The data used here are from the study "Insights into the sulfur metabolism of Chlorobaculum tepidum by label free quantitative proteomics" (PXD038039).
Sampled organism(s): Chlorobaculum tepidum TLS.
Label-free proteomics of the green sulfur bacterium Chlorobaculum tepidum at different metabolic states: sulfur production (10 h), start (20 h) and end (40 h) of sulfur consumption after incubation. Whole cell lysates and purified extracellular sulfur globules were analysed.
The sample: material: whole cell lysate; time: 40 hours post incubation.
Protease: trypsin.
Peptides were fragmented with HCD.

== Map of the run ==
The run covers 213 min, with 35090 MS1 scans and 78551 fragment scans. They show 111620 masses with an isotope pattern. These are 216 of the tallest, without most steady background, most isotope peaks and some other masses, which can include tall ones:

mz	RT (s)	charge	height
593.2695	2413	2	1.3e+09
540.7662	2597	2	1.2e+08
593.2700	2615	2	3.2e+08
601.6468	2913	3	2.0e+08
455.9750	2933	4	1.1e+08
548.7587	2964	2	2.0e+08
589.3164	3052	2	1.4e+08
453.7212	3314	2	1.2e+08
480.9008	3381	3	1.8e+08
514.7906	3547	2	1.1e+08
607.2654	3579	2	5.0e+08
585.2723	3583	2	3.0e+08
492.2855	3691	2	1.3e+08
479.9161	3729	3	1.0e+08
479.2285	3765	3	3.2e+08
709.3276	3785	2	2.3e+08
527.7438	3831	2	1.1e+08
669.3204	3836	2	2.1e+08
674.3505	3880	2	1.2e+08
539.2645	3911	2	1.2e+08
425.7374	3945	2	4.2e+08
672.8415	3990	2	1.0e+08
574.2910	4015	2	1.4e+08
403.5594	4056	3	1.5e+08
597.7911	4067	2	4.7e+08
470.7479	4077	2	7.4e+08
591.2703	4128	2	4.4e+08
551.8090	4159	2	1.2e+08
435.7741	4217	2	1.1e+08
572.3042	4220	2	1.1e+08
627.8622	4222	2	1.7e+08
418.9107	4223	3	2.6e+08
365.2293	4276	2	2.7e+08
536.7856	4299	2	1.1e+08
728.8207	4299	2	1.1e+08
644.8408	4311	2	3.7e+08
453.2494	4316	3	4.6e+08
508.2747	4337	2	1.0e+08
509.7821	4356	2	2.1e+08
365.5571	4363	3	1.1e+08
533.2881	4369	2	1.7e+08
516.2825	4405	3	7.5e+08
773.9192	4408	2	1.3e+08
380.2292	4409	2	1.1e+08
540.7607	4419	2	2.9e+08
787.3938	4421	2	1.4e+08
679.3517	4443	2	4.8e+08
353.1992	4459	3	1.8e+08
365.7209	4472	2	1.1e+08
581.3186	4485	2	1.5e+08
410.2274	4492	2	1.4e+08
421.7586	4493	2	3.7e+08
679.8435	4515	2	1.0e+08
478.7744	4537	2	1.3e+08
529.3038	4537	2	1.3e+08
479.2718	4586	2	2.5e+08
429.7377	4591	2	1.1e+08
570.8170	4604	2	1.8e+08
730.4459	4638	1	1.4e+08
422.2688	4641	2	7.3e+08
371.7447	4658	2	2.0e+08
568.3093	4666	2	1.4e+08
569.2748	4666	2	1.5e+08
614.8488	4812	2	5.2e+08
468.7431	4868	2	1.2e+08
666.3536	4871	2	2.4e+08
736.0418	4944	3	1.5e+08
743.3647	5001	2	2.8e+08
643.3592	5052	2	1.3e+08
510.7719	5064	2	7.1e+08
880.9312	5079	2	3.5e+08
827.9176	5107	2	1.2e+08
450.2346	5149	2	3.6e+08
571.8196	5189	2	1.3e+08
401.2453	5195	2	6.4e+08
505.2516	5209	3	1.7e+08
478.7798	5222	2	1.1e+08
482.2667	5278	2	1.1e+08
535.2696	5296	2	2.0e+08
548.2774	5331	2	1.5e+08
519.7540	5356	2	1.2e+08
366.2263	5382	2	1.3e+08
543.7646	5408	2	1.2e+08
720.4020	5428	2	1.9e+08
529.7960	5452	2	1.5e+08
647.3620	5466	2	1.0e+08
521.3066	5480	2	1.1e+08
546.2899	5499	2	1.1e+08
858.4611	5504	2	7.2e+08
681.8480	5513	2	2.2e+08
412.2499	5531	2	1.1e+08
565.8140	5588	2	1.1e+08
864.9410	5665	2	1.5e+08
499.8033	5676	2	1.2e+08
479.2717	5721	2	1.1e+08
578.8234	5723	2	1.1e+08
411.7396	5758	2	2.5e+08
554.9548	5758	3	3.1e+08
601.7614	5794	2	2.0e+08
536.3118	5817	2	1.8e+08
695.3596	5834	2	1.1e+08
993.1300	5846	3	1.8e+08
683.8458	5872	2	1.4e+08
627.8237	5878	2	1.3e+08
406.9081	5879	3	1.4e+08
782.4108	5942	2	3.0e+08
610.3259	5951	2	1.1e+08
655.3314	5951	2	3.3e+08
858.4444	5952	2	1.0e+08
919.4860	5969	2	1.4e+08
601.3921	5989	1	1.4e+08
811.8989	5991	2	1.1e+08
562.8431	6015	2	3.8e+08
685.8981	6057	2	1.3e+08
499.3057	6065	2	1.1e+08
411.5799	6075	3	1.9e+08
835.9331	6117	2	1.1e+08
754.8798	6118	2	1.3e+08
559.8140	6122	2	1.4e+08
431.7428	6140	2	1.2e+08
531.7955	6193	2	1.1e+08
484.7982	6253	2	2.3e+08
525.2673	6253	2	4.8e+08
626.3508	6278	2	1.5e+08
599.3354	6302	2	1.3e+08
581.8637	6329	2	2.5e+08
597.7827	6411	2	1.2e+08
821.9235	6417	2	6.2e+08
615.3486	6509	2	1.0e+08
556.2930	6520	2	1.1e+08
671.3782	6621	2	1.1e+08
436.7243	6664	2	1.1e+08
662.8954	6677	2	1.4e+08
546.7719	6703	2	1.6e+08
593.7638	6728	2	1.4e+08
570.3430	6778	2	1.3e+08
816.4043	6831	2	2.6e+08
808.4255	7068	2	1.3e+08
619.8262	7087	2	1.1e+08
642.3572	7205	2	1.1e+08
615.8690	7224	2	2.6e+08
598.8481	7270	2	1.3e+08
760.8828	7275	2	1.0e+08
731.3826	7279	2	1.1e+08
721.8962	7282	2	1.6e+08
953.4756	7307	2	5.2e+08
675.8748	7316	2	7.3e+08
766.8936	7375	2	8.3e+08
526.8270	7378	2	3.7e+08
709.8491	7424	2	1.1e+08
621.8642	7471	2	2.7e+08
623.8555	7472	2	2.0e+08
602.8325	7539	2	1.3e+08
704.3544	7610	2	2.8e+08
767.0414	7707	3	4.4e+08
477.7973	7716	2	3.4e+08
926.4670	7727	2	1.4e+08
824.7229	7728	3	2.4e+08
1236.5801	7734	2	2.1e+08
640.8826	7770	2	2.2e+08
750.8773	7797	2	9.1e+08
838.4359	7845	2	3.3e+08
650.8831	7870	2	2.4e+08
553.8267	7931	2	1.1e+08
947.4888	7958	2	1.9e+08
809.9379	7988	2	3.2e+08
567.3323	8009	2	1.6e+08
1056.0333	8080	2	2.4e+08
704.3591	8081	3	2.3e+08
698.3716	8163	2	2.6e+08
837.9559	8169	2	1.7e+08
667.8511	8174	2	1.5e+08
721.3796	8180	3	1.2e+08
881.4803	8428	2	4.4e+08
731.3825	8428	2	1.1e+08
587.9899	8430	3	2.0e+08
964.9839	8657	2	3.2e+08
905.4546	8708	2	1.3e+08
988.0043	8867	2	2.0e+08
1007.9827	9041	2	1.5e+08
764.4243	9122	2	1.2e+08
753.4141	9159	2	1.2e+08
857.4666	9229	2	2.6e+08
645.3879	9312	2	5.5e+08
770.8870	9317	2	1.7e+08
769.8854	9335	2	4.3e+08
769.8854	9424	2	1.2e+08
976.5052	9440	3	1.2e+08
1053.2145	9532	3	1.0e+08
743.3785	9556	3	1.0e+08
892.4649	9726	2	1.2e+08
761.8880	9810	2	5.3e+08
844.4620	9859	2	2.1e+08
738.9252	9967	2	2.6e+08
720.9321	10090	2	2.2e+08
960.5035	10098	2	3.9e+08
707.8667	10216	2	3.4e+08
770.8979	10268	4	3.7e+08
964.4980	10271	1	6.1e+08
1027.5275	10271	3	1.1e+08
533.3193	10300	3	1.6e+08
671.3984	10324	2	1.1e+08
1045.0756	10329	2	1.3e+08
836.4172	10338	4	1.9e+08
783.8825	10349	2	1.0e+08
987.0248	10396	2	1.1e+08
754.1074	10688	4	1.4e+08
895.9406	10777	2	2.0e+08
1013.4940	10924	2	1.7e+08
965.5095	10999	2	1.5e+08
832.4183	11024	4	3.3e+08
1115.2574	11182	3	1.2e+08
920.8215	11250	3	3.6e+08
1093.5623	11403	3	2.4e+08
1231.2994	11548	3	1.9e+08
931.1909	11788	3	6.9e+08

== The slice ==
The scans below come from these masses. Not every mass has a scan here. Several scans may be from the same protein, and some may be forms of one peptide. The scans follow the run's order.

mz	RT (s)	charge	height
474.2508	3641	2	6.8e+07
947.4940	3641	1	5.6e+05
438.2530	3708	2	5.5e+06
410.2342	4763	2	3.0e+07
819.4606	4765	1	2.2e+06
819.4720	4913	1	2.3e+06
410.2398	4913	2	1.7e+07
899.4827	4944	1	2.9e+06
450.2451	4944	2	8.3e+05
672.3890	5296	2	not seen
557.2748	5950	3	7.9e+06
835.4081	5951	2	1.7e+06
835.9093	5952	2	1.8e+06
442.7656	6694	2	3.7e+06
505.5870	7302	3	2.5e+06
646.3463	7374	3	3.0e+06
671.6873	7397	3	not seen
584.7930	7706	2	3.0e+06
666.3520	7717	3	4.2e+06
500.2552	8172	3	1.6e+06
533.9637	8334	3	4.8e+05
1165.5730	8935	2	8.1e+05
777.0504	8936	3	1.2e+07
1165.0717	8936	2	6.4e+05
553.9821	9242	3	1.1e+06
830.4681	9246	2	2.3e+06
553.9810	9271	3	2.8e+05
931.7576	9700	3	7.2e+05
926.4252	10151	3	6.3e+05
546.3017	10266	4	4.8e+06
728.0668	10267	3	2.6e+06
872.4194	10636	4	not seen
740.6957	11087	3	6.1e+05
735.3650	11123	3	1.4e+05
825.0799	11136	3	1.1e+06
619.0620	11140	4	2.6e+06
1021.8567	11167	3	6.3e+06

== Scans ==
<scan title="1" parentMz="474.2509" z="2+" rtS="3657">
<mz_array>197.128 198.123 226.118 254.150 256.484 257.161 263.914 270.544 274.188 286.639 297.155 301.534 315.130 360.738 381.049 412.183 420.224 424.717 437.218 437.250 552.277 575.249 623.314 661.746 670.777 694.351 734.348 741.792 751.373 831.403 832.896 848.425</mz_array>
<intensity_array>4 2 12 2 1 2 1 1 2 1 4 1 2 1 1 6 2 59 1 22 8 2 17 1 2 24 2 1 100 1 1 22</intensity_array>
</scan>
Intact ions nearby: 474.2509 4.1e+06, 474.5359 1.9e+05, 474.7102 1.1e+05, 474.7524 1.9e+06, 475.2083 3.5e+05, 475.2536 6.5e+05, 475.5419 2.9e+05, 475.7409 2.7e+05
Identified fragments: 751.373 is y7, 424.717 is y8 2+, 694.351 is y6, 437.250 is y3, 848.425 is y8, 623.314 is y5, 226.118 is int PGA, 552.277 is y4, 412.183 is int PGAAD, 197.128 is b2, 297.155 is int PGAA, 734.348 is y7-NH3, 420.224 is y3-NH3, 257.161 is y2-NH3, 274.188 is y2, 315.130 is int GAAD, 575.249 is int PGAADY, 254.150 is b3, 831.403 is y8-NH3
Candidate: VPGAADYVR, near certain, 99%
From: TIGR01777 family protein (CT0131, Q8KG37)

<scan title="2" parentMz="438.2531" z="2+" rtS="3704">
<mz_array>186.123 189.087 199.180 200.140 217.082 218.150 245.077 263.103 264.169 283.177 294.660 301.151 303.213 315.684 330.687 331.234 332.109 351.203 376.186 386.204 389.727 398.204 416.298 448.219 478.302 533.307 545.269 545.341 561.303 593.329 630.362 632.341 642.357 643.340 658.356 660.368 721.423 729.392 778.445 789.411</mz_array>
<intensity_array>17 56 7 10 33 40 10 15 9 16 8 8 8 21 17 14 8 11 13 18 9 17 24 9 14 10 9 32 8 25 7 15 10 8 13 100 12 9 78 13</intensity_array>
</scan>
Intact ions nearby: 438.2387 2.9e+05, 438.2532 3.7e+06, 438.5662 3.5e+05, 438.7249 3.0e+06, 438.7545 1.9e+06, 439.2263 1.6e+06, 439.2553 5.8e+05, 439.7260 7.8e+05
Identified fragments: 778.445 is y7, 218.150 is y2, 593.329 is y5, 398.204 is b4, 283.177 is b3, 331.234 is y3, 478.302 is y4, 658.356 is b6, 376.186 is int DFL, 721.423 is y6, 200.140 is y2-H2O, 389.727 is y7 2+, 545.269 is b5, 448.219 is int GKDF, 729.392 is b7, 301.151 is int GKD, 630.362 is a6
Candidate: PGKDFLAK, near certain, 99%
From: TIGR01777 family protein (CT0131, Q8KG37)

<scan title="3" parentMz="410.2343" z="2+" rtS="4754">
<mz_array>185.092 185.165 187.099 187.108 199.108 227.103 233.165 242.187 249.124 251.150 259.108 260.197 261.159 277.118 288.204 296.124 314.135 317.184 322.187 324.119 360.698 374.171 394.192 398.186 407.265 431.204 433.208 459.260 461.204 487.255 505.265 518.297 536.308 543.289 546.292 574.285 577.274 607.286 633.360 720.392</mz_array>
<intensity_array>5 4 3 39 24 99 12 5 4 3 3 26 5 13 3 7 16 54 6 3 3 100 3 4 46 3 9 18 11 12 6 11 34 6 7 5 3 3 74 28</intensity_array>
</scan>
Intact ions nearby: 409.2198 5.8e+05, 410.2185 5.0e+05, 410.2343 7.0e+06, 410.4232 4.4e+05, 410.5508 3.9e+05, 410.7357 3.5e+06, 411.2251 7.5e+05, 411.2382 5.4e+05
Identified fragments: 374.171 is int PEF, 227.103 is int PE, 633.360 is y5, 317.184 is y5 2+, 407.265 is y3, 187.108 is b2, 536.308 is y4, 720.392 is y6, 260.197 is y2, 199.108 is int PE-CO, 314.135 is int SPE, 277.118 is int EF, 487.255 is int PEFL, 233.165 is int FL-CO, 518.297 is y4-H2O, 461.204 is int SPEF, 296.124 is int SPE-H2O, 185.092 is int SP, 242.187 is y2-H2O, 261.159 is int FL, 249.124 is int EF-CO, 360.698 is y6 2+, 259.108 is int EF-H2O
Candidate: VSPEFLK, near certain, 99%
From: TIGR01777 family protein (CT0131, Q8KG37)

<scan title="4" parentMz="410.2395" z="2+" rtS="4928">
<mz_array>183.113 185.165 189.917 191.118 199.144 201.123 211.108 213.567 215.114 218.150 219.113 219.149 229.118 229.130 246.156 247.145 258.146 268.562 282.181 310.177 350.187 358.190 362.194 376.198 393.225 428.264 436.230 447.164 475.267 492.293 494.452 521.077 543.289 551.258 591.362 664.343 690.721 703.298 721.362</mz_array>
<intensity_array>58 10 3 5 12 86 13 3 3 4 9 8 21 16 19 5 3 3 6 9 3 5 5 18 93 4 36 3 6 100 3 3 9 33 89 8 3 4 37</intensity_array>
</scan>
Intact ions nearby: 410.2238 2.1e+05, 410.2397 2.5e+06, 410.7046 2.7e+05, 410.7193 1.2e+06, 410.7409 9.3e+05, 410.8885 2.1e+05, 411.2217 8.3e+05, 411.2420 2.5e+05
Identified fragments: 492.293 is y4, 393.225 is y3, 591.362 is y5, 201.123 is a2, 229.118 is b2, 246.156 is y2, 376.198 is y3-NH3, 229.130 is y2-NH3, 211.108 is b2-H2O, 199.144 is int VV, 310.177 is b3-H2O, 219.113 is int FA, 219.149 is int VF-CO, 475.267 is y4-NH3, 191.118 is int FA-CO, 247.145 is int VF
Candidate: EVVVFAR, near certain, 99%
From: TIGR01777 family protein (CT0131, Q8KG37)

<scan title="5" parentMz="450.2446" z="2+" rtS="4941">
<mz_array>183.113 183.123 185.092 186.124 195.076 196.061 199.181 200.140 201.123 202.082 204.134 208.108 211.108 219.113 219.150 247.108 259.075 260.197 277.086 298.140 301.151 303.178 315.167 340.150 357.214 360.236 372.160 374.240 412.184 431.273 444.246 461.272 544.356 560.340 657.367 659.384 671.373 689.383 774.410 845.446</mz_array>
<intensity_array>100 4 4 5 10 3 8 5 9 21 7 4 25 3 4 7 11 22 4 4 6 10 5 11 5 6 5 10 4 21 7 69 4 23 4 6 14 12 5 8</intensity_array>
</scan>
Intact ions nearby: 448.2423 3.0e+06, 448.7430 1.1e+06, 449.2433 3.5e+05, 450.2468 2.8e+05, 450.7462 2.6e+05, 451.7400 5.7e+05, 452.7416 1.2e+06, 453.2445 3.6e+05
Identified fragments: 183.113 is a2, 461.272 is y4, 211.108 is b2, 560.340 is y5, 260.197 is y2, 202.082 is int SN, 671.373 is y6-H2O, 689.383 is y6, 340.150 is b3, 374.240 is y3, 444.246 is y4-NH3, 301.151 is int VSN, 315.167 is int SNL, 357.214 is y3-NH3
Candidate: (-17.03)-QVEVSNLK, near certain, 99%
From: Uncharacterized protein (CT2246, Q8KAB7)
Likely co-fragmented peptide: EM(+15.99)ILADDIAGRK [z=3] - 277.086 is b2, 360.236 is y3, 431.273 is y4, 544.356 is y5, 659.384 is y6, 774.410 is y7, 845.446 is y8

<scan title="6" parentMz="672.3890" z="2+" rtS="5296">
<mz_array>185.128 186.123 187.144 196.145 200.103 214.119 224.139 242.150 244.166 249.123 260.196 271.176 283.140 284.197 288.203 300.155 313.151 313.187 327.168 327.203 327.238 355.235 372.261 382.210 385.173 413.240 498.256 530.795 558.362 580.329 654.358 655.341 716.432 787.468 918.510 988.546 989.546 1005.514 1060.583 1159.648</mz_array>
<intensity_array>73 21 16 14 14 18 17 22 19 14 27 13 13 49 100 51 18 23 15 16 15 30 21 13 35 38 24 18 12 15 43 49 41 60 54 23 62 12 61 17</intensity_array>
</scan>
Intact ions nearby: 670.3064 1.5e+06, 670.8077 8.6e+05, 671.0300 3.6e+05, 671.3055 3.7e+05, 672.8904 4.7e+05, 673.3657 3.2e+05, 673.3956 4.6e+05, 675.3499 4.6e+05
Identified fragments: 185.128 is b2, 989.546 is y10, 1060.583 is y11, 787.468 is y8, 918.510 is y9, 284.197 is b3, 716.432 is y7, 355.235 is b4, 242.150 is int VAA, 372.261 is y3, 244.166 is y2, 530.795 is y11 2+, 1159.648 is y12, 327.238 is a4, 580.329 is y12 2+, 558.362 is y5
Candidate: ALVAAMASASVKPK, near certain, 99%
From: TIGR01777 family protein (CT0131, Q8KG37)

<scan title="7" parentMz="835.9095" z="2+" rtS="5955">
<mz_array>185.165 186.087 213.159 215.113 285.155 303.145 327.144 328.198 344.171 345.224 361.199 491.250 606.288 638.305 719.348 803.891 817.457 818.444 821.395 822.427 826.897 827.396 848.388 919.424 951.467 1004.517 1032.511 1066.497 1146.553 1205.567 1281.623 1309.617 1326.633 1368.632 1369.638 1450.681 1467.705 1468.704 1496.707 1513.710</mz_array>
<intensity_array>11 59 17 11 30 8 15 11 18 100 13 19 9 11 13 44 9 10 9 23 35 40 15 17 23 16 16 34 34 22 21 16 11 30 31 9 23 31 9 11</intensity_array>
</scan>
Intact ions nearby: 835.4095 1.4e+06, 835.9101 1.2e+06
Identified fragments: 186.087 is b2, 827.396 is precursor-NH3 2+ M+1, 826.897 is precursor-NH3 2+, 1066.497 is y8, 1146.553 is b10, 1468.704 is y11-NH3 M+1, 1369.638 is y10-NH3 M+1, 285.155 is b3, 1368.632 is y10-NH3, 951.467 is y7, 1467.705 is y11-NH3, 822.427 is y6, 1205.567 is y9-NH3, 1281.623 is a11, 344.171 is y2-NH3, 919.424 is b8, 1032.511 is b9, 1309.617 is b11, 1004.517 is a9, 848.388 is b7, 361.199 is y2, 719.348 is b6, 638.305 is y4
Candidate: NAVYRDEAINYWR at M+1, near certain, 99%
From: Uncharacterized protein (CT2246, Q8KAB7)

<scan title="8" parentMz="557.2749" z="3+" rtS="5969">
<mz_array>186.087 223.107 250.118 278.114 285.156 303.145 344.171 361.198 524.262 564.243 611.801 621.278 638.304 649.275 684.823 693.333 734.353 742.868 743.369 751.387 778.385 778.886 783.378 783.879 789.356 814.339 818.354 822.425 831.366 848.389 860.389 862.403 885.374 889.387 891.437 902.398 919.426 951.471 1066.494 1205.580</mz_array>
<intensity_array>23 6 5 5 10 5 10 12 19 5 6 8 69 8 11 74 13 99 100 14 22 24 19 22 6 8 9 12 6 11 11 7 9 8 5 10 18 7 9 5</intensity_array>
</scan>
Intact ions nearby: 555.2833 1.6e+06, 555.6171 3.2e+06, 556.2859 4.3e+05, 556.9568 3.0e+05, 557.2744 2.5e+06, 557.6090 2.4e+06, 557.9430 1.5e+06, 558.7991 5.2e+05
Identified fragments: 743.369 is y11 2+ M+1, 742.868 is y11 2+, 693.333 is y10 2+, 638.304 is y4, 778.886 is y12 2+ M+1, 186.087 is b2, 778.385 is y12 2+, 524.262 is y3, 919.426 is b8, 751.387 is y5, 822.425 is y6, 361.198 is y2, 848.389 is b7, 684.823 is y10-NH3 2+, 285.156 is b3, 902.398 is b8-NH3, 344.171 is y2-NH3, 1066.494 is y8, 621.278 is y4-NH3, 951.471 is y7, 611.801 is y9 2+, 831.366 is b7-NH3, 564.243 is int YRDE, 891.437 is a8, 1205.580 is y9-NH3, 278.114 is int NY, 250.118 is int NY-CO
Candidate: NAVYRDEAINYWR, near certain, 99%
From: Uncharacterized protein (CT2246, Q8KAB7)

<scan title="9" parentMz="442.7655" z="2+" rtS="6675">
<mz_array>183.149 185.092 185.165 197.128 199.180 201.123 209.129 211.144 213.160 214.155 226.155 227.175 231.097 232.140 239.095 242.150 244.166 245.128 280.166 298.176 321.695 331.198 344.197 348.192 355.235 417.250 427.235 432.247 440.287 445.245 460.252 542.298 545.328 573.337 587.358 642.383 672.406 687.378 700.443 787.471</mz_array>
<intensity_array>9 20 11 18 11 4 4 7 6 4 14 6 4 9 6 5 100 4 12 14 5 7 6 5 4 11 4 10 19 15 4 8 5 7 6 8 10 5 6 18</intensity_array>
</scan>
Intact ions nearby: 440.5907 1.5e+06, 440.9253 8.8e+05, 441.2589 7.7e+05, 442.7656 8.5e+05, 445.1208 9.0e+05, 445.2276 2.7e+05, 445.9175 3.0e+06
Identified fragments: 244.166 is y2, 185.092 is b2, 440.287 is y4, 197.128 is int PV, 787.471 is y7, 445.245 is b4, 226.155 is y2-H2O, 298.176 is b3, 280.166 is b3-H2O, 417.250 is a4, 542.298 is b5, 344.197 is int FPV, 587.358 is y5, 700.443 is y6, 348.192 is int SLF, 201.123 is int SL, 427.235 is b4-H2O, 245.128 is int FP
Candidate: PSLFPVPK, near certain, 99%
From: TIGR01777 family protein (CT0131, Q8KG37)

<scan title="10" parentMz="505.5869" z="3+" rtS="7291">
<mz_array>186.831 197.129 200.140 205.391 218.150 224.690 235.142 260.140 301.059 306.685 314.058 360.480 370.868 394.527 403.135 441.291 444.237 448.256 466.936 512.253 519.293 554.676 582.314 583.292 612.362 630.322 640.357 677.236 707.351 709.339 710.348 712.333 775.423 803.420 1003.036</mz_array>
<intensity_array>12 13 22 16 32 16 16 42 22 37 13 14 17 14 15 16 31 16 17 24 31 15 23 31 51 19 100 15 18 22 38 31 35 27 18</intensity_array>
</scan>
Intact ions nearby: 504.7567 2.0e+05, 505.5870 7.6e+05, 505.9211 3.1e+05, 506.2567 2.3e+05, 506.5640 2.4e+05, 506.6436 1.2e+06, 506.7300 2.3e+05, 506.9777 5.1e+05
Identified fragments: 640.357 is b5, 612.362 is a5, 260.140 is a2, 775.423 is a6, 218.150 is y2, 712.333 is y6, 444.237 is b3, 583.292 is y5, 519.293 is y5-CH4SO, 803.420 is b6, 512.253 is y4, 200.140 is y2-H2O, 707.351 is y11 2+, 448.256 is y4-CH4SO
Candidate: TWRPVYEAFM(+15.99)AK, near certain, 99%
From: Uncharacterized protein (CT2246, Q8KAB7)

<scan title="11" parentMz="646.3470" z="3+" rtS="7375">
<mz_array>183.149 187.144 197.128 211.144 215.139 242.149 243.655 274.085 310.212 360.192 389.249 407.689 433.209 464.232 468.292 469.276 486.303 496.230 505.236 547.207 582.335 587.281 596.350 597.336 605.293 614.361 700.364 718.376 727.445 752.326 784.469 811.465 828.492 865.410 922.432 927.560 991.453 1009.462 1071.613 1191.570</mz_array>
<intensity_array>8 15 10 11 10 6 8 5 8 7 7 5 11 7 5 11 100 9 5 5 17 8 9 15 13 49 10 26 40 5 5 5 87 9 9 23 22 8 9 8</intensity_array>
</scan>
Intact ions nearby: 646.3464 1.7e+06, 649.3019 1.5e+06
Identified fragments: none made
Candidate: no reliable match

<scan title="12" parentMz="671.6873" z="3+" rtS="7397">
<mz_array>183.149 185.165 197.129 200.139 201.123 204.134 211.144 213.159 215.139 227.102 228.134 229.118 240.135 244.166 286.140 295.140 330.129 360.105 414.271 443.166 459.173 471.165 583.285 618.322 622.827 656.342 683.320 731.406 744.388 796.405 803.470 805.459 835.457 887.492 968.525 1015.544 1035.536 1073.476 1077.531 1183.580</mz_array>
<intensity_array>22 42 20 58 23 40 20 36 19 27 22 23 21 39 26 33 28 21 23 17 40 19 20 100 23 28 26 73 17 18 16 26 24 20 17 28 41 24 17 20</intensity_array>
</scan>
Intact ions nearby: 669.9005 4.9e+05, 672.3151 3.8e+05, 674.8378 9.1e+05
Identified fragments: 618.322 is y6, 731.406 is y7, 683.320 is b6, 583.285 is b12-H2O 2+, 887.492 is y9, 1183.580 is b12, 471.165 is b4, 796.405 is b7
Candidate: M(+15.99)EGHIVITGATGVIGSEVAR, very likely, 90%
From: TIGR01777 family protein (CT0131, Q8KG37)

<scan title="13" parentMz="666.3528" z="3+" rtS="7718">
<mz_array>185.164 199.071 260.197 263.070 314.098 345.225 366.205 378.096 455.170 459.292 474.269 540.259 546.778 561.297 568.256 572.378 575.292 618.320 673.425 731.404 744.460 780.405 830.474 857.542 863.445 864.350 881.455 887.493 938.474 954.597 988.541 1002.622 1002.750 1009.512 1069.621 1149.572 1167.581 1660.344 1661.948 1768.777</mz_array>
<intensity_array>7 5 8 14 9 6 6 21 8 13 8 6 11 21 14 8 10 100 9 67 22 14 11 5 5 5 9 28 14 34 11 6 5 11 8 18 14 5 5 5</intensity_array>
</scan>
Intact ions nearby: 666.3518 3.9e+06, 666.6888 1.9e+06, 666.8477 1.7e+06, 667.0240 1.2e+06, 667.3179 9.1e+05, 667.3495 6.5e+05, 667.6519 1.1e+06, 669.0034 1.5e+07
Relative to scan 12, the neutral mass is about 16.00 Da lighter. Shared peaks include that scan's y6, y7 and y9. Shifted by that mass: that scan's b4 to 455.170, b7 to 780.405, b12 to 1167.581.
Identified fragments: 618.320 is y6, 731.404 is y7, 887.493 is y9, 561.297 is y5, 1149.572 is b12-H2O, 938.474 is b9, 1167.581 is b12, 780.405 is b7, 568.256 is b5, 988.541 is y10, 830.474 is y8, 546.778 is b11-H2O 2+, 1009.512 is b10, 575.292 is b12-H2O 2+, 881.455 is b8, 455.170 is b4, 474.269 is y4, 366.205 is y7 2+, 345.225 is y3, 540.259 is a5, 863.445 is b8-H2O
Candidate: MEGHIVITGATGVIGSEVAR, near certain, 99%
From: TIGR01777 family protein (CT0131, Q8KG37)
Likely co-fragmented peptide: M(+15.99)DDPIATIAQLK [z=2] - 260.197 is y2, 263.070 is b2, 378.096 is b3, 459.292 is y4, 572.378 is y5, 673.425 is y6, 744.460 is y7, 857.542 is y8, 954.597 is y9, 1069.621 is y10

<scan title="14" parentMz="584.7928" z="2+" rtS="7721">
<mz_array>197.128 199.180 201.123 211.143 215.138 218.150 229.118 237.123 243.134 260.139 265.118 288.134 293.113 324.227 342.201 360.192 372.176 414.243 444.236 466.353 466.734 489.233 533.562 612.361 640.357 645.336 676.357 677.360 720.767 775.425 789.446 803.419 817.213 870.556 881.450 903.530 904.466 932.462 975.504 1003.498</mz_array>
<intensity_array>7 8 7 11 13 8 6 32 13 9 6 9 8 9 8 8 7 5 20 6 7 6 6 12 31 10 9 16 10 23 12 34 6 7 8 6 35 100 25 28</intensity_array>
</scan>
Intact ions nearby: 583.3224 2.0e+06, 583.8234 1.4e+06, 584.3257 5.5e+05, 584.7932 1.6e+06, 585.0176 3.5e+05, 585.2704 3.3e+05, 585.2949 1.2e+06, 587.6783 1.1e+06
Against scan 10, the neutral mass is about 346.17 Da lighter. Recurring here: that scan's b3, b5 and b6. Shifted by that mass: that scan's y5 to 237.123 (y2 here).
Identified fragments: 932.462 is b7, 904.466 is a7, 803.419 is b6, 237.123 is y2, 640.357 is b5, 1003.498 is b8, 975.504 is a8, 775.425 is a6, 444.236 is b3, 612.361 is a5, 260.139 is a2, 288.134 is b2, 881.450 is y7, 360.192 is int PVY, 293.113 is int YE, 197.128 is int PV, 466.734 is b7 2+, 489.233 is int PVYE, 265.118 is int YE-CO
Candidate: TWRPVYEAF, near certain, 99%
From: Uncharacterized protein (CT2246, Q8KAB7)

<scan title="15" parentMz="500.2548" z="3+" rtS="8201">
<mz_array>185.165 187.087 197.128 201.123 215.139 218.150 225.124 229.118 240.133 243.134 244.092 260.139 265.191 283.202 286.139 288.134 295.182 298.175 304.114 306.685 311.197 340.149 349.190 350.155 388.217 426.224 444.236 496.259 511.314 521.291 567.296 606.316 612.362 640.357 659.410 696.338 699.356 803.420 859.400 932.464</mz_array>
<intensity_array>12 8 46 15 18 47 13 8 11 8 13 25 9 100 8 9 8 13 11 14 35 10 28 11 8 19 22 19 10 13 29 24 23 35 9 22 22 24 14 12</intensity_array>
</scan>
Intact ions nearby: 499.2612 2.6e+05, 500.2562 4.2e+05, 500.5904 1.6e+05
Relative to scan 10, this peptide measures about 16.00 Da lighter. Shared peaks include scan 10's b3, b5, b6 and y2. Shifted by that mass, divided by the ion's charge: that scan's y4 to 496.259, y5 to 567.296, y6 to 696.338, y11 2+ to 699.356.
Identified fragments: 218.150 is y2, 197.128 is int PV, 640.357 is b5, 567.296 is y5, 349.190 is y3, 260.139 is a2, 606.316 is y10 2+, 803.420 is b6, 612.362 is a5, 444.236 is b3, 699.356 is y11 2+, 696.338 is y6, 426.224 is b3-H2O, 496.259 is y4, 201.123 is y2-NH3, 859.400 is y7, 932.464 is b7, 350.155 is int AFM, 288.134 is b2
Candidate: TWRPVYEAFMAK, near certain, 99%
From: Uncharacterized protein (CT2246, Q8KAB7)

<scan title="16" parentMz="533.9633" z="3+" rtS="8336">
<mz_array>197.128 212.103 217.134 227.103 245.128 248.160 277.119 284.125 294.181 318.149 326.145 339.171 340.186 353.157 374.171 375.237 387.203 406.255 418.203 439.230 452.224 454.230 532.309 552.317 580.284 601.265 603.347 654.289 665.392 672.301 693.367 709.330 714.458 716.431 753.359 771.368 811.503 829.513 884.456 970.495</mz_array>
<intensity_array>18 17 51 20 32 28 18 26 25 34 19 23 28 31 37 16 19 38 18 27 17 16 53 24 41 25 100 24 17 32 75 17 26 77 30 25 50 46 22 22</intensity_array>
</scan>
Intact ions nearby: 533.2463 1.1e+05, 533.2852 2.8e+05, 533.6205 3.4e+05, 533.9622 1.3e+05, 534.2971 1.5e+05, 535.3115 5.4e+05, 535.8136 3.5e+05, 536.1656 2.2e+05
Identified fragments: 603.347 is y6, 716.431 is y7, 532.309 is y5, 811.503 is y8-H2O, 829.513 is y8, 406.255 is y8-H2O 2+, 672.301 is b6, 753.359 is b7-H2O, 340.186 is int PEI, 248.160 is y2, 771.368 is b7, 654.289 is b6-H2O, 884.456 is b8, 227.103 is int PE, 454.230 is int PEIN
Candidate: MPEINSVIIAGNLTK, very likely, 90%
From: Single-stranded DNA-binding protein 2 (ssb2, Q8KAM2)

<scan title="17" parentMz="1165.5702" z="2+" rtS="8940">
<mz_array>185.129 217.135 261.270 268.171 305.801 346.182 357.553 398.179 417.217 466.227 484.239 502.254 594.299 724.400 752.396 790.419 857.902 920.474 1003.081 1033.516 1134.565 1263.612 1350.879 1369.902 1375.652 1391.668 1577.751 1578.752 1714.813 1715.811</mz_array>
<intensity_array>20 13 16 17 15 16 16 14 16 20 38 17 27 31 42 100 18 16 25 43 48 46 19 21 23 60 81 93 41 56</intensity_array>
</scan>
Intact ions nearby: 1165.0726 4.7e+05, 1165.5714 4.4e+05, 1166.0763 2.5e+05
Identified fragments: 790.419 is y7, 1578.752 is y13 M+1, 1577.751 is y13, 1391.668 is y12, 1715.811 is y14 M+1, 1134.565 is y10, 1263.612 is y11, 1033.516 is y9, 752.396 is b7, 1714.813 is y14, 484.239 is b5-H2O, 724.400 is a7, 594.299 is y5, 185.129 is b2, 857.902 is y14 2+, 502.254 is b5, 920.474 is b8-H2O, 346.182 is y3
Candidate: AIETSLHWQETGWPVTFGNR at M+1, near certain, 99%
From: Uncharacterized protein (CT2246, Q8KAB7)

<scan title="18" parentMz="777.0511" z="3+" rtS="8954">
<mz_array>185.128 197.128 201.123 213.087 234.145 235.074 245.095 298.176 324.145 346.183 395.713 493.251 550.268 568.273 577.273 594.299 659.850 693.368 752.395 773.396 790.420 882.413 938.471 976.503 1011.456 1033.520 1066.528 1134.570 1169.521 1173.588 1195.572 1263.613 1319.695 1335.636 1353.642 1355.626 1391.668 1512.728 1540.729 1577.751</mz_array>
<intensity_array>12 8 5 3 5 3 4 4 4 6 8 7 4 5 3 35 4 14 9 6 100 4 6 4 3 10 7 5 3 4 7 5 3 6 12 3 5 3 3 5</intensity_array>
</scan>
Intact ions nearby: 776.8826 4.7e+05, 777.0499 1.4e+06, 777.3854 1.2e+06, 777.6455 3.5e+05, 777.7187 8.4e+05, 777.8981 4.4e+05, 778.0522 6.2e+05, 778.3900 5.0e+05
Identified fragments: 790.420 is y7, 594.299 is y5, 693.368 is y6, 1353.642 is b12, 185.128 is b2, 1033.520 is y9, 752.395 is b7, 197.128 is int PV, 395.713 is y7 2+, 493.251 is y4, 1195.572 is b10, 1066.528 is b9, 773.396 is y7-NH3, 1335.636 is b12-H2O, 346.183 is y3, 938.471 is b8, 1263.613 is y11, 1577.751 is y13, 1134.570 is y10, 201.123 is int SL, 1391.668 is y12, 298.176 is int PVT, 976.503 is y8, 324.145 is int HW, 577.273 is y5-NH3
Candidate: AIETSLHWQETGWPVTFGNR, near certain, 99%
From: Uncharacterized protein (CT2246, Q8KAB7)

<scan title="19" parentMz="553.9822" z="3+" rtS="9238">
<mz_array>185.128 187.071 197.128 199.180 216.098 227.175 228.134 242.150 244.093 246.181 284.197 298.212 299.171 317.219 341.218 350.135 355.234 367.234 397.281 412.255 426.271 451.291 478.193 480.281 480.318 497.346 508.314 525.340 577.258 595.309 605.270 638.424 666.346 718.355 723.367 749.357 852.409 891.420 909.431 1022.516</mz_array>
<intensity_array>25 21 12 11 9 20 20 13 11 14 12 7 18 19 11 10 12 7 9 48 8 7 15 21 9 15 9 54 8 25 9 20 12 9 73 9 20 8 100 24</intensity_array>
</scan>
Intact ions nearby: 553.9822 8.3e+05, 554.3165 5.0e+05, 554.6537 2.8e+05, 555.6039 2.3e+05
Identified fragments: 909.431 is y9, 723.367 is y7, 525.340 is b5, 412.255 is b4, 595.309 is y5, 185.128 is b2, 1022.516 is y10, 187.071 is int GE, 480.281 is y4, 228.134 is int VQ, 638.424 is b6, 227.175 is int IL, 852.409 is y8, 317.219 is y3, 299.171 is int AVQ, 497.346 is a5, 246.181 is y2, 242.150 is int QI, 355.234 is int QIL, 666.346 is y6, 284.197 is b3, 199.180 is int IL-CO, 244.093 is int GEG, 341.218 is int VQI, 350.135 is int ADY, 508.314 is b5-NH3, 397.281 is int ILLG, 891.420 is y9-H2O
Candidate: LAVQILLGEGADYAVK, near certain, 99%
From: TIGR01777 family protein (CT0131, Q8KG37)

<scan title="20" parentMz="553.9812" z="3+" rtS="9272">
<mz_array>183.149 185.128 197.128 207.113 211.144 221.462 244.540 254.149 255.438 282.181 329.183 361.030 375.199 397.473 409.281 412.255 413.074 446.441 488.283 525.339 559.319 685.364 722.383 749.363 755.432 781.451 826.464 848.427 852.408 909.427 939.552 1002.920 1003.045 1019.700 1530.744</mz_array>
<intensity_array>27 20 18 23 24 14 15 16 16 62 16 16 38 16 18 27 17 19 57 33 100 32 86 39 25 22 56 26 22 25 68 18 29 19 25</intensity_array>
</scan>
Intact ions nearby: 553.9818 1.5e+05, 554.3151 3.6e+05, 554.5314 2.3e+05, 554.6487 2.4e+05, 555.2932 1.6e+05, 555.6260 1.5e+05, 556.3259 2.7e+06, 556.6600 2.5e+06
Same precursor as scan 19. Recurring here: scan 19's b2, b4, b5, y8 and y9.
Identified fragments: 525.339 is b5, 412.255 is b4, 909.427 is y9, 852.408 is y8, 185.128 is b2
Candidate: LAVQILLGEGADYAVK, very likely, 90%
From: TIGR01777 family protein (CT0131, Q8KG37)
Likely co-fragmented peptide: KLVLDADALYAIAER [z=3] - 375.199 is y3, 488.283 is y4, 559.319 is y5, 722.383 is y6, 755.432 is b7, 826.464 is b8, 939.552 is b9

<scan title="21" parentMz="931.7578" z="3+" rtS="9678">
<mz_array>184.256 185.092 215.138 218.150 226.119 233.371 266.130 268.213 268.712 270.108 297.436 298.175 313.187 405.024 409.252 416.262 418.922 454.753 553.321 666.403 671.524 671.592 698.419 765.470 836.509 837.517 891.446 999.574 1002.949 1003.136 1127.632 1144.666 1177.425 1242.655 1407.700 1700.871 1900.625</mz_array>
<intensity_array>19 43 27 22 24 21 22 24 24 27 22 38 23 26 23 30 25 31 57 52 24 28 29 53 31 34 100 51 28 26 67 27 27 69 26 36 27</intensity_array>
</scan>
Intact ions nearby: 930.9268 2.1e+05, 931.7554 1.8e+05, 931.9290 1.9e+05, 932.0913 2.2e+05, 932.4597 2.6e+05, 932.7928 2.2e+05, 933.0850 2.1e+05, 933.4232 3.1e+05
Identified fragments: 1242.655 is y12, 1127.632 is y11, 553.321 is y5, 765.470 is y7, 666.403 is y6, 999.574 is y9, 837.517 is y8 M+1, 836.509 is y8, 416.262 is y4, 1177.425 is b10, 270.108 is int PDG
Candidate: WDSDM(+15.99)APDGWSSSIDGAYAVIHLAGR, toss-up, 60%; W(+15.99)DSDMAPDGWSSSIDGAYAVIHLAGR, long shot, 15%; WDSDMAPDGW(+15.99)SSSIDGAYAVIHLAGR, long shot, 15%
Too few site-determining ions to place the modification firmly.
From: TIGR01777 family protein (CT0131, Q8KG37)

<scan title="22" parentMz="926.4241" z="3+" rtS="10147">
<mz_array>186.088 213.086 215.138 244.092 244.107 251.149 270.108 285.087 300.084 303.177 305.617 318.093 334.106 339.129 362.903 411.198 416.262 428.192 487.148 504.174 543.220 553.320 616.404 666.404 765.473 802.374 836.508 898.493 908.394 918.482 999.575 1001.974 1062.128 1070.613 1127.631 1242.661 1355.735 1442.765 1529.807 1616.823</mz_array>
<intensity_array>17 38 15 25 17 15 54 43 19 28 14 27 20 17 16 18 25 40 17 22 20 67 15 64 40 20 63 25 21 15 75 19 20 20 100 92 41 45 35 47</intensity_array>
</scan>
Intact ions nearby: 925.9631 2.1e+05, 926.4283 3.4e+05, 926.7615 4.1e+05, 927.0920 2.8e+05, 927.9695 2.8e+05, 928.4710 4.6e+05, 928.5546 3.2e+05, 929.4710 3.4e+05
Identified fragments: 1127.631 is y11, 1242.661 is y12, 999.575 is y9, 553.320 is y5, 666.404 is y6, 836.508 is y8, 270.108 is int PDG, 1616.823 is y16, 1442.765 is y14, 1355.735 is y13, 765.473 is y7, 213.086 is int PD, 1529.807 is y15, 303.177 is y3, 318.093 is int DSD, 244.092 is int DGA, 416.262 is y4, 504.174 is b4, 334.106 is int SDM, 1070.613 is y10, 543.220 is int PDGWS, 300.084 is int DSD-H2O, 244.107 is int GW, 251.149 is int IH
Candidate: WDSDMAPDGWSSSIDGAYAVIHLAGR, near certain, 99%
From: TIGR01777 family protein (CT0131, Q8KG37)

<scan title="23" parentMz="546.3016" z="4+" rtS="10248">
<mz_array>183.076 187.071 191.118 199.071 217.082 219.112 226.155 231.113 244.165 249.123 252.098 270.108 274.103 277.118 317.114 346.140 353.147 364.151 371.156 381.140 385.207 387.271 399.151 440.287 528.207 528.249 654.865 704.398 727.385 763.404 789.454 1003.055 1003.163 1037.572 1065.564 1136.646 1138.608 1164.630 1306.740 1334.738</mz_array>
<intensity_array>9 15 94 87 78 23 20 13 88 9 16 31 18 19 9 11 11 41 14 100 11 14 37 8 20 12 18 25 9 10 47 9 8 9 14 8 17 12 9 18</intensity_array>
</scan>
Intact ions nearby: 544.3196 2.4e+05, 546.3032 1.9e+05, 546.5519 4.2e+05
Identified fragments: 191.118 is a2, 244.165 is y2, 789.454 is y14 2+, 704.398 is y12 2+, 219.112 is b2, 226.155 is y2-H2O, 274.103 is int ADS, 654.865 is y11 2+, 440.287 is y4
Candidate: AFADSLGLVMHRPSLFPVPK, very likely, 90%
From: TIGR01777 family protein (CT0131, Q8KG37)

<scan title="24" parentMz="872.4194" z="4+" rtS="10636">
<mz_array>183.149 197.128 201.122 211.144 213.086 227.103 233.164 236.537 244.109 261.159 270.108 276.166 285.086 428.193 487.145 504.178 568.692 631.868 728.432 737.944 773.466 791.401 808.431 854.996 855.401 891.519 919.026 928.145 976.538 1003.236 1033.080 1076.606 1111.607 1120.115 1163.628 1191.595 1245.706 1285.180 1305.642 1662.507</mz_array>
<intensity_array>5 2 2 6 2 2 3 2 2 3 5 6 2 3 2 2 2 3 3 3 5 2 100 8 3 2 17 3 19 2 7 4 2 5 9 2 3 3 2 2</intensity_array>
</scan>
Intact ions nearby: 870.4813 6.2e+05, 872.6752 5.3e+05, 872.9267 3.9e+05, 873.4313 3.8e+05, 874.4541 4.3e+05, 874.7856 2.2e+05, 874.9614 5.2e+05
Identified fragments: 976.538 is y18 2+, 919.026 is y17 2+, 1163.628 is y22 2+, 854.996 is y15 2+, 1033.080 is y19 2+, 276.166 is y2, 1120.115 is y21 2+, 773.466 is y14 2+, 270.108 is int PDG, 1076.606 is y20 2+, 1285.180 is y24 2+, 737.944 is y13 2+, 728.432 is y6, 631.868 is y11 2+, 1245.706 is y11-NH3, 1111.607 is y21-NH3 2+
Candidate: WDSDMAPDGWSSSIDGAYAVIHLAGRPLLETR, very likely, 90%
From: TIGR01777 family protein (CT0131, Q8KG37)

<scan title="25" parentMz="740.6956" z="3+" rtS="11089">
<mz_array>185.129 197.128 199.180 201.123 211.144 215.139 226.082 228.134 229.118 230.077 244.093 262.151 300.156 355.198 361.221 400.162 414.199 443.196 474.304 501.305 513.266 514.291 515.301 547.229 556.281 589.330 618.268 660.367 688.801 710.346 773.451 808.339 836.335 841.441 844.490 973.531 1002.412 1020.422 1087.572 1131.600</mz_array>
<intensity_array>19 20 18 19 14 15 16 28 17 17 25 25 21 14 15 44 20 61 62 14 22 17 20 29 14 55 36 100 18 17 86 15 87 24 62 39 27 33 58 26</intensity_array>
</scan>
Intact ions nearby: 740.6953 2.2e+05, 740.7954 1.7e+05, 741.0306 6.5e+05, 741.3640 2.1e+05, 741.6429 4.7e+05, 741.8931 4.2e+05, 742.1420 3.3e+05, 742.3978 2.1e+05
Identified fragments: 660.367 is y6, 836.335 is b6, 773.451 is y7, 474.304 is y4, 844.490 is y8, 1087.572 is y10, 589.330 is y5, 400.162 is b3, 973.531 is y9, 618.268 is b5, 1020.422 is b8, 547.229 is b4, 228.134 is int LN, 1002.412 is b8-H2O, 262.151 is y2, 244.093 is int NE, 300.156 is int LAD, 185.129 is int AL, 201.123 is int SL, 688.801 is b11 2+, 229.118 is int DL, 226.082 is int NE-H2O, 361.221 is y3, 808.339 is a6
Candidate: DFHFAW(+31.99)PSLNEALADLVSR, very likely, 90%
From: TIGR01777 family protein (CT0131, Q8KG37)

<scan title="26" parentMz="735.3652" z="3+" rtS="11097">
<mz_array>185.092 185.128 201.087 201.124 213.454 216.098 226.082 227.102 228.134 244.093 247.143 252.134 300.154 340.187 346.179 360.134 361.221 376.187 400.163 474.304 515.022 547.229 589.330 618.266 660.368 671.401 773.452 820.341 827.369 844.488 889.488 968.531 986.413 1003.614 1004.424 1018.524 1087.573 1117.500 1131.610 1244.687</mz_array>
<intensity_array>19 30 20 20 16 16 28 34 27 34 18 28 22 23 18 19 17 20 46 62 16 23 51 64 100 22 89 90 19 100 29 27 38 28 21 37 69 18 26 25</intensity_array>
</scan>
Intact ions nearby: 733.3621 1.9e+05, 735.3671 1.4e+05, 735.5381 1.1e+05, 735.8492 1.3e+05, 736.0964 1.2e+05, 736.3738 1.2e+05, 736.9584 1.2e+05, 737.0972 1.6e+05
Compared with scan 25, the neutral mass is about 15.99 Da lighter. The peaks in common include scan 25's b5, y3, y4, y5, y6, y7, y8 and y10. Moved by the same mass: scan 25's b6 to 820.341, b8 to 1004.424.
Identified fragments: 660.368 is y6, 844.488 is y8, 820.341 is b6, 773.452 is y7, 1087.573 is y10, 618.266 is b5, 474.304 is y4, 589.330 is y5, 400.163 is b3, 986.413 is b8-H2O, 244.093 is int NE, 185.128 is int AL, 226.082 is int NE-H2O, 228.134 is int LN, 547.229 is b4, 300.154 is int LAD, 1004.424 is b8, 201.124 is int SL, 201.087 is int EA, 185.092 is int PS, 1117.500 is b9, 361.221 is y3, 216.098 is int NE-CO
Candidate: DFHFAW(+15.99)PSLNEALADLVSR, likely, 75%
From: TIGR01777 family protein (CT0131, Q8KG37), if the peptide is right

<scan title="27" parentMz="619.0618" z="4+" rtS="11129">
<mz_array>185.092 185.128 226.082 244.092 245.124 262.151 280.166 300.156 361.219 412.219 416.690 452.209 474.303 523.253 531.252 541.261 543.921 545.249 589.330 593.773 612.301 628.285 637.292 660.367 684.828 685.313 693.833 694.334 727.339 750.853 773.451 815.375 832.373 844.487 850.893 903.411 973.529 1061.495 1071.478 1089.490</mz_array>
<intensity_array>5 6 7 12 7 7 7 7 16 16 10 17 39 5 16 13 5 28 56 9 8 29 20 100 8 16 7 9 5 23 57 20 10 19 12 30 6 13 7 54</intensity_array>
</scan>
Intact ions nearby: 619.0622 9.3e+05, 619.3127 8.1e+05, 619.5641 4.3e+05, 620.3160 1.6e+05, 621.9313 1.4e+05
Compared with scan 25, the neutral mass is about 253.15 Da heavier. Recurring here: scan 25's y2, y3, y4, y5, y6, y7, y8 and y9. Shifted by that mass, divided by the ion's charge: scan 25's b6 to 1089.490 (b8 here), b11 2+ to 815.375 (b13 2+ here).
Identified fragments: 660.367 is y6, 773.451 is y7, 589.330 is y5, 1089.490 is b8, 474.303 is y4, 903.411 is b7, 628.285 is b10-H2O 2+, 545.249 is b8 2+, 750.853 is b12 2+, 637.292 is b10 2+, 815.375 is b13 2+, 844.487 is y8, 452.209 is b7 2+, 361.219 is y3, 412.219 is int PSLN, 541.261 is int PSLNE, 1061.495 is a8, 850.893 is b14 2+, 244.092 is int NE, 416.690 is b6 2+, 832.373 is b6, 694.334 is b11 2+ M+1, 593.773 is b9 2+, 684.828 is b11-H2O 2+, 612.301 is int PSLNEA, 300.156 is int LAD, 693.833 is b11 2+, 262.151 is y2, 245.124 is y2-NH3, 226.082 is int NE-H2O, 1071.478 is b8-H2O, 185.128 is int AL, 973.529 is y9, 185.092 is int PS, 543.921 is b13 3+
Candidate: ERDFHFAWPSLNEALADLVSR, near certain, 99%
From: TIGR01777 family protein (CT0131, Q8KG37)

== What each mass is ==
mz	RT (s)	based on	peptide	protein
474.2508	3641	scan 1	VPGAADYVR	TIGR01777 family protein (Q8KG37)
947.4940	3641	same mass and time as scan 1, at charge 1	VPGAADYVR	TIGR01777 family protein (Q8KG37)
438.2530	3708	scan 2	PGKDFLAK	TIGR01777 family protein (Q8KG37)
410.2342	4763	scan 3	VSPEFLK	TIGR01777 family protein (Q8KG37)
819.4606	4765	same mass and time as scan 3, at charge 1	VSPEFLK	TIGR01777 family protein (Q8KG37)
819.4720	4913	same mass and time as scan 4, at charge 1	EVVVFAR	TIGR01777 family protein (Q8KG37)
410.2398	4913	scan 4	EVVVFAR	TIGR01777 family protein (Q8KG37)
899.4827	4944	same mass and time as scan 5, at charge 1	(-17.03)-QVEVSNLK	Uncharacterized protein (Q8KAB7)
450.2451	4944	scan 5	(-17.03)-QVEVSNLK	Uncharacterized protein (Q8KAB7)
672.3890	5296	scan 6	ALVAAMASASVKPK	TIGR01777 family protein (Q8KG37)
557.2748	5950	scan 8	NAVYRDEAINYWR	Uncharacterized protein (Q8KAB7)
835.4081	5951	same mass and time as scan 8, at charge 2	NAVYRDEAINYWR	Uncharacterized protein (Q8KAB7)
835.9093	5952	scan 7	NAVYRDEAINYWR at M+1	Uncharacterized protein (Q8KAB7)
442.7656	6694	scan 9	PSLFPVPK	TIGR01777 family protein (Q8KG37)
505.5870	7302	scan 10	TWRPVYEAFM(+15.99)AK	Uncharacterized protein (Q8KAB7)
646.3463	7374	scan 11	unassigned	-
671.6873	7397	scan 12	M(+15.99)EGHIVITGATGVIGSEVAR	TIGR01777 family protein (Q8KG37)
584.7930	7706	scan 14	TWRPVYEAF	Uncharacterized protein (Q8KAB7)
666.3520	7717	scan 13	MEGHIVITGATGVIGSEVAR	TIGR01777 family protein (Q8KG37)
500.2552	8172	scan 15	TWRPVYEAFMAK	Uncharacterized protein (Q8KAB7)
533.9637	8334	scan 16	MPEINSVIIAGNLTK	ssb2
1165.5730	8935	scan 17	AIETSLHWQETGWPVTFGNR at M+1	Uncharacterized protein (Q8KAB7)
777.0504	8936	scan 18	AIETSLHWQETGWPVTFGNR	Uncharacterized protein (Q8KAB7)
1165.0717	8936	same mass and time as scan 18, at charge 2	AIETSLHWQETGWPVTFGNR	Uncharacterized protein (Q8KAB7)
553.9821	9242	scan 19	LAVQILLGEGADYAVK	TIGR01777 family protein (Q8KG37)
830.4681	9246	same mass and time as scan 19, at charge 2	LAVQILLGEGADYAVK	TIGR01777 family protein (Q8KG37)
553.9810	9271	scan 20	LAVQILLGEGADYAVK	TIGR01777 family protein (Q8KG37)
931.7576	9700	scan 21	WDSDM(+15.99)APDGWSSSIDGAYAVIHLAGR (site uncertain)	TIGR01777 family protein (Q8KG37)
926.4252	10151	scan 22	WDSDMAPDGWSSSIDGAYAVIHLAGR	TIGR01777 family protein (Q8KG37)
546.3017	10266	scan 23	AFADSLGLVMHRPSLFPVPK	TIGR01777 family protein (Q8KG37)
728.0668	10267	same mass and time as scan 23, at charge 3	AFADSLGLVMHRPSLFPVPK	TIGR01777 family protein (Q8KG37)
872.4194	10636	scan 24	WDSDMAPDGWSSSIDGAYAVIHLAGRPLLETR	TIGR01777 family protein (Q8KG37)
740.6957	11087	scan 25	DFHFAW(+31.99)PSLNEALADLVSR	TIGR01777 family protein (Q8KG37)
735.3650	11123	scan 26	DFHFAW(+15.99)PSLNEALADLVSR (uncertain)	TIGR01777 family protein (Q8KG37), if the peptide is right
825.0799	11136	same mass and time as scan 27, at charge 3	ERDFHFAWPSLNEALADLVSR	TIGR01777 family protein (Q8KG37)
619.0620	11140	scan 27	ERDFHFAWPSLNEALADLVSR	TIGR01777 family protein (Q8KG37)
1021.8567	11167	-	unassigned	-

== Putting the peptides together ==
- Scans 1, 2, 3, 4, 6, 9, 12, 13, 19, 20, 21, 22, 23, 24, 25 and 27: 13 peptides of TIGR01777 family protein (CT0131, Q8KG37). These scans cover residues 1-20, 28-34, 43-83, 102-115, 144-151, 245-280 and 284-311 of its 313 residues. Scan 26 may belong here too.
- Scans 5, 7, 8, 10, 14, 15, 17 and 18: 5 peptides of Uncharacterized protein (CT2246, Q8KAB7). These scans cover residues 12-39, 47-59 and 107-118 of its 120 residues.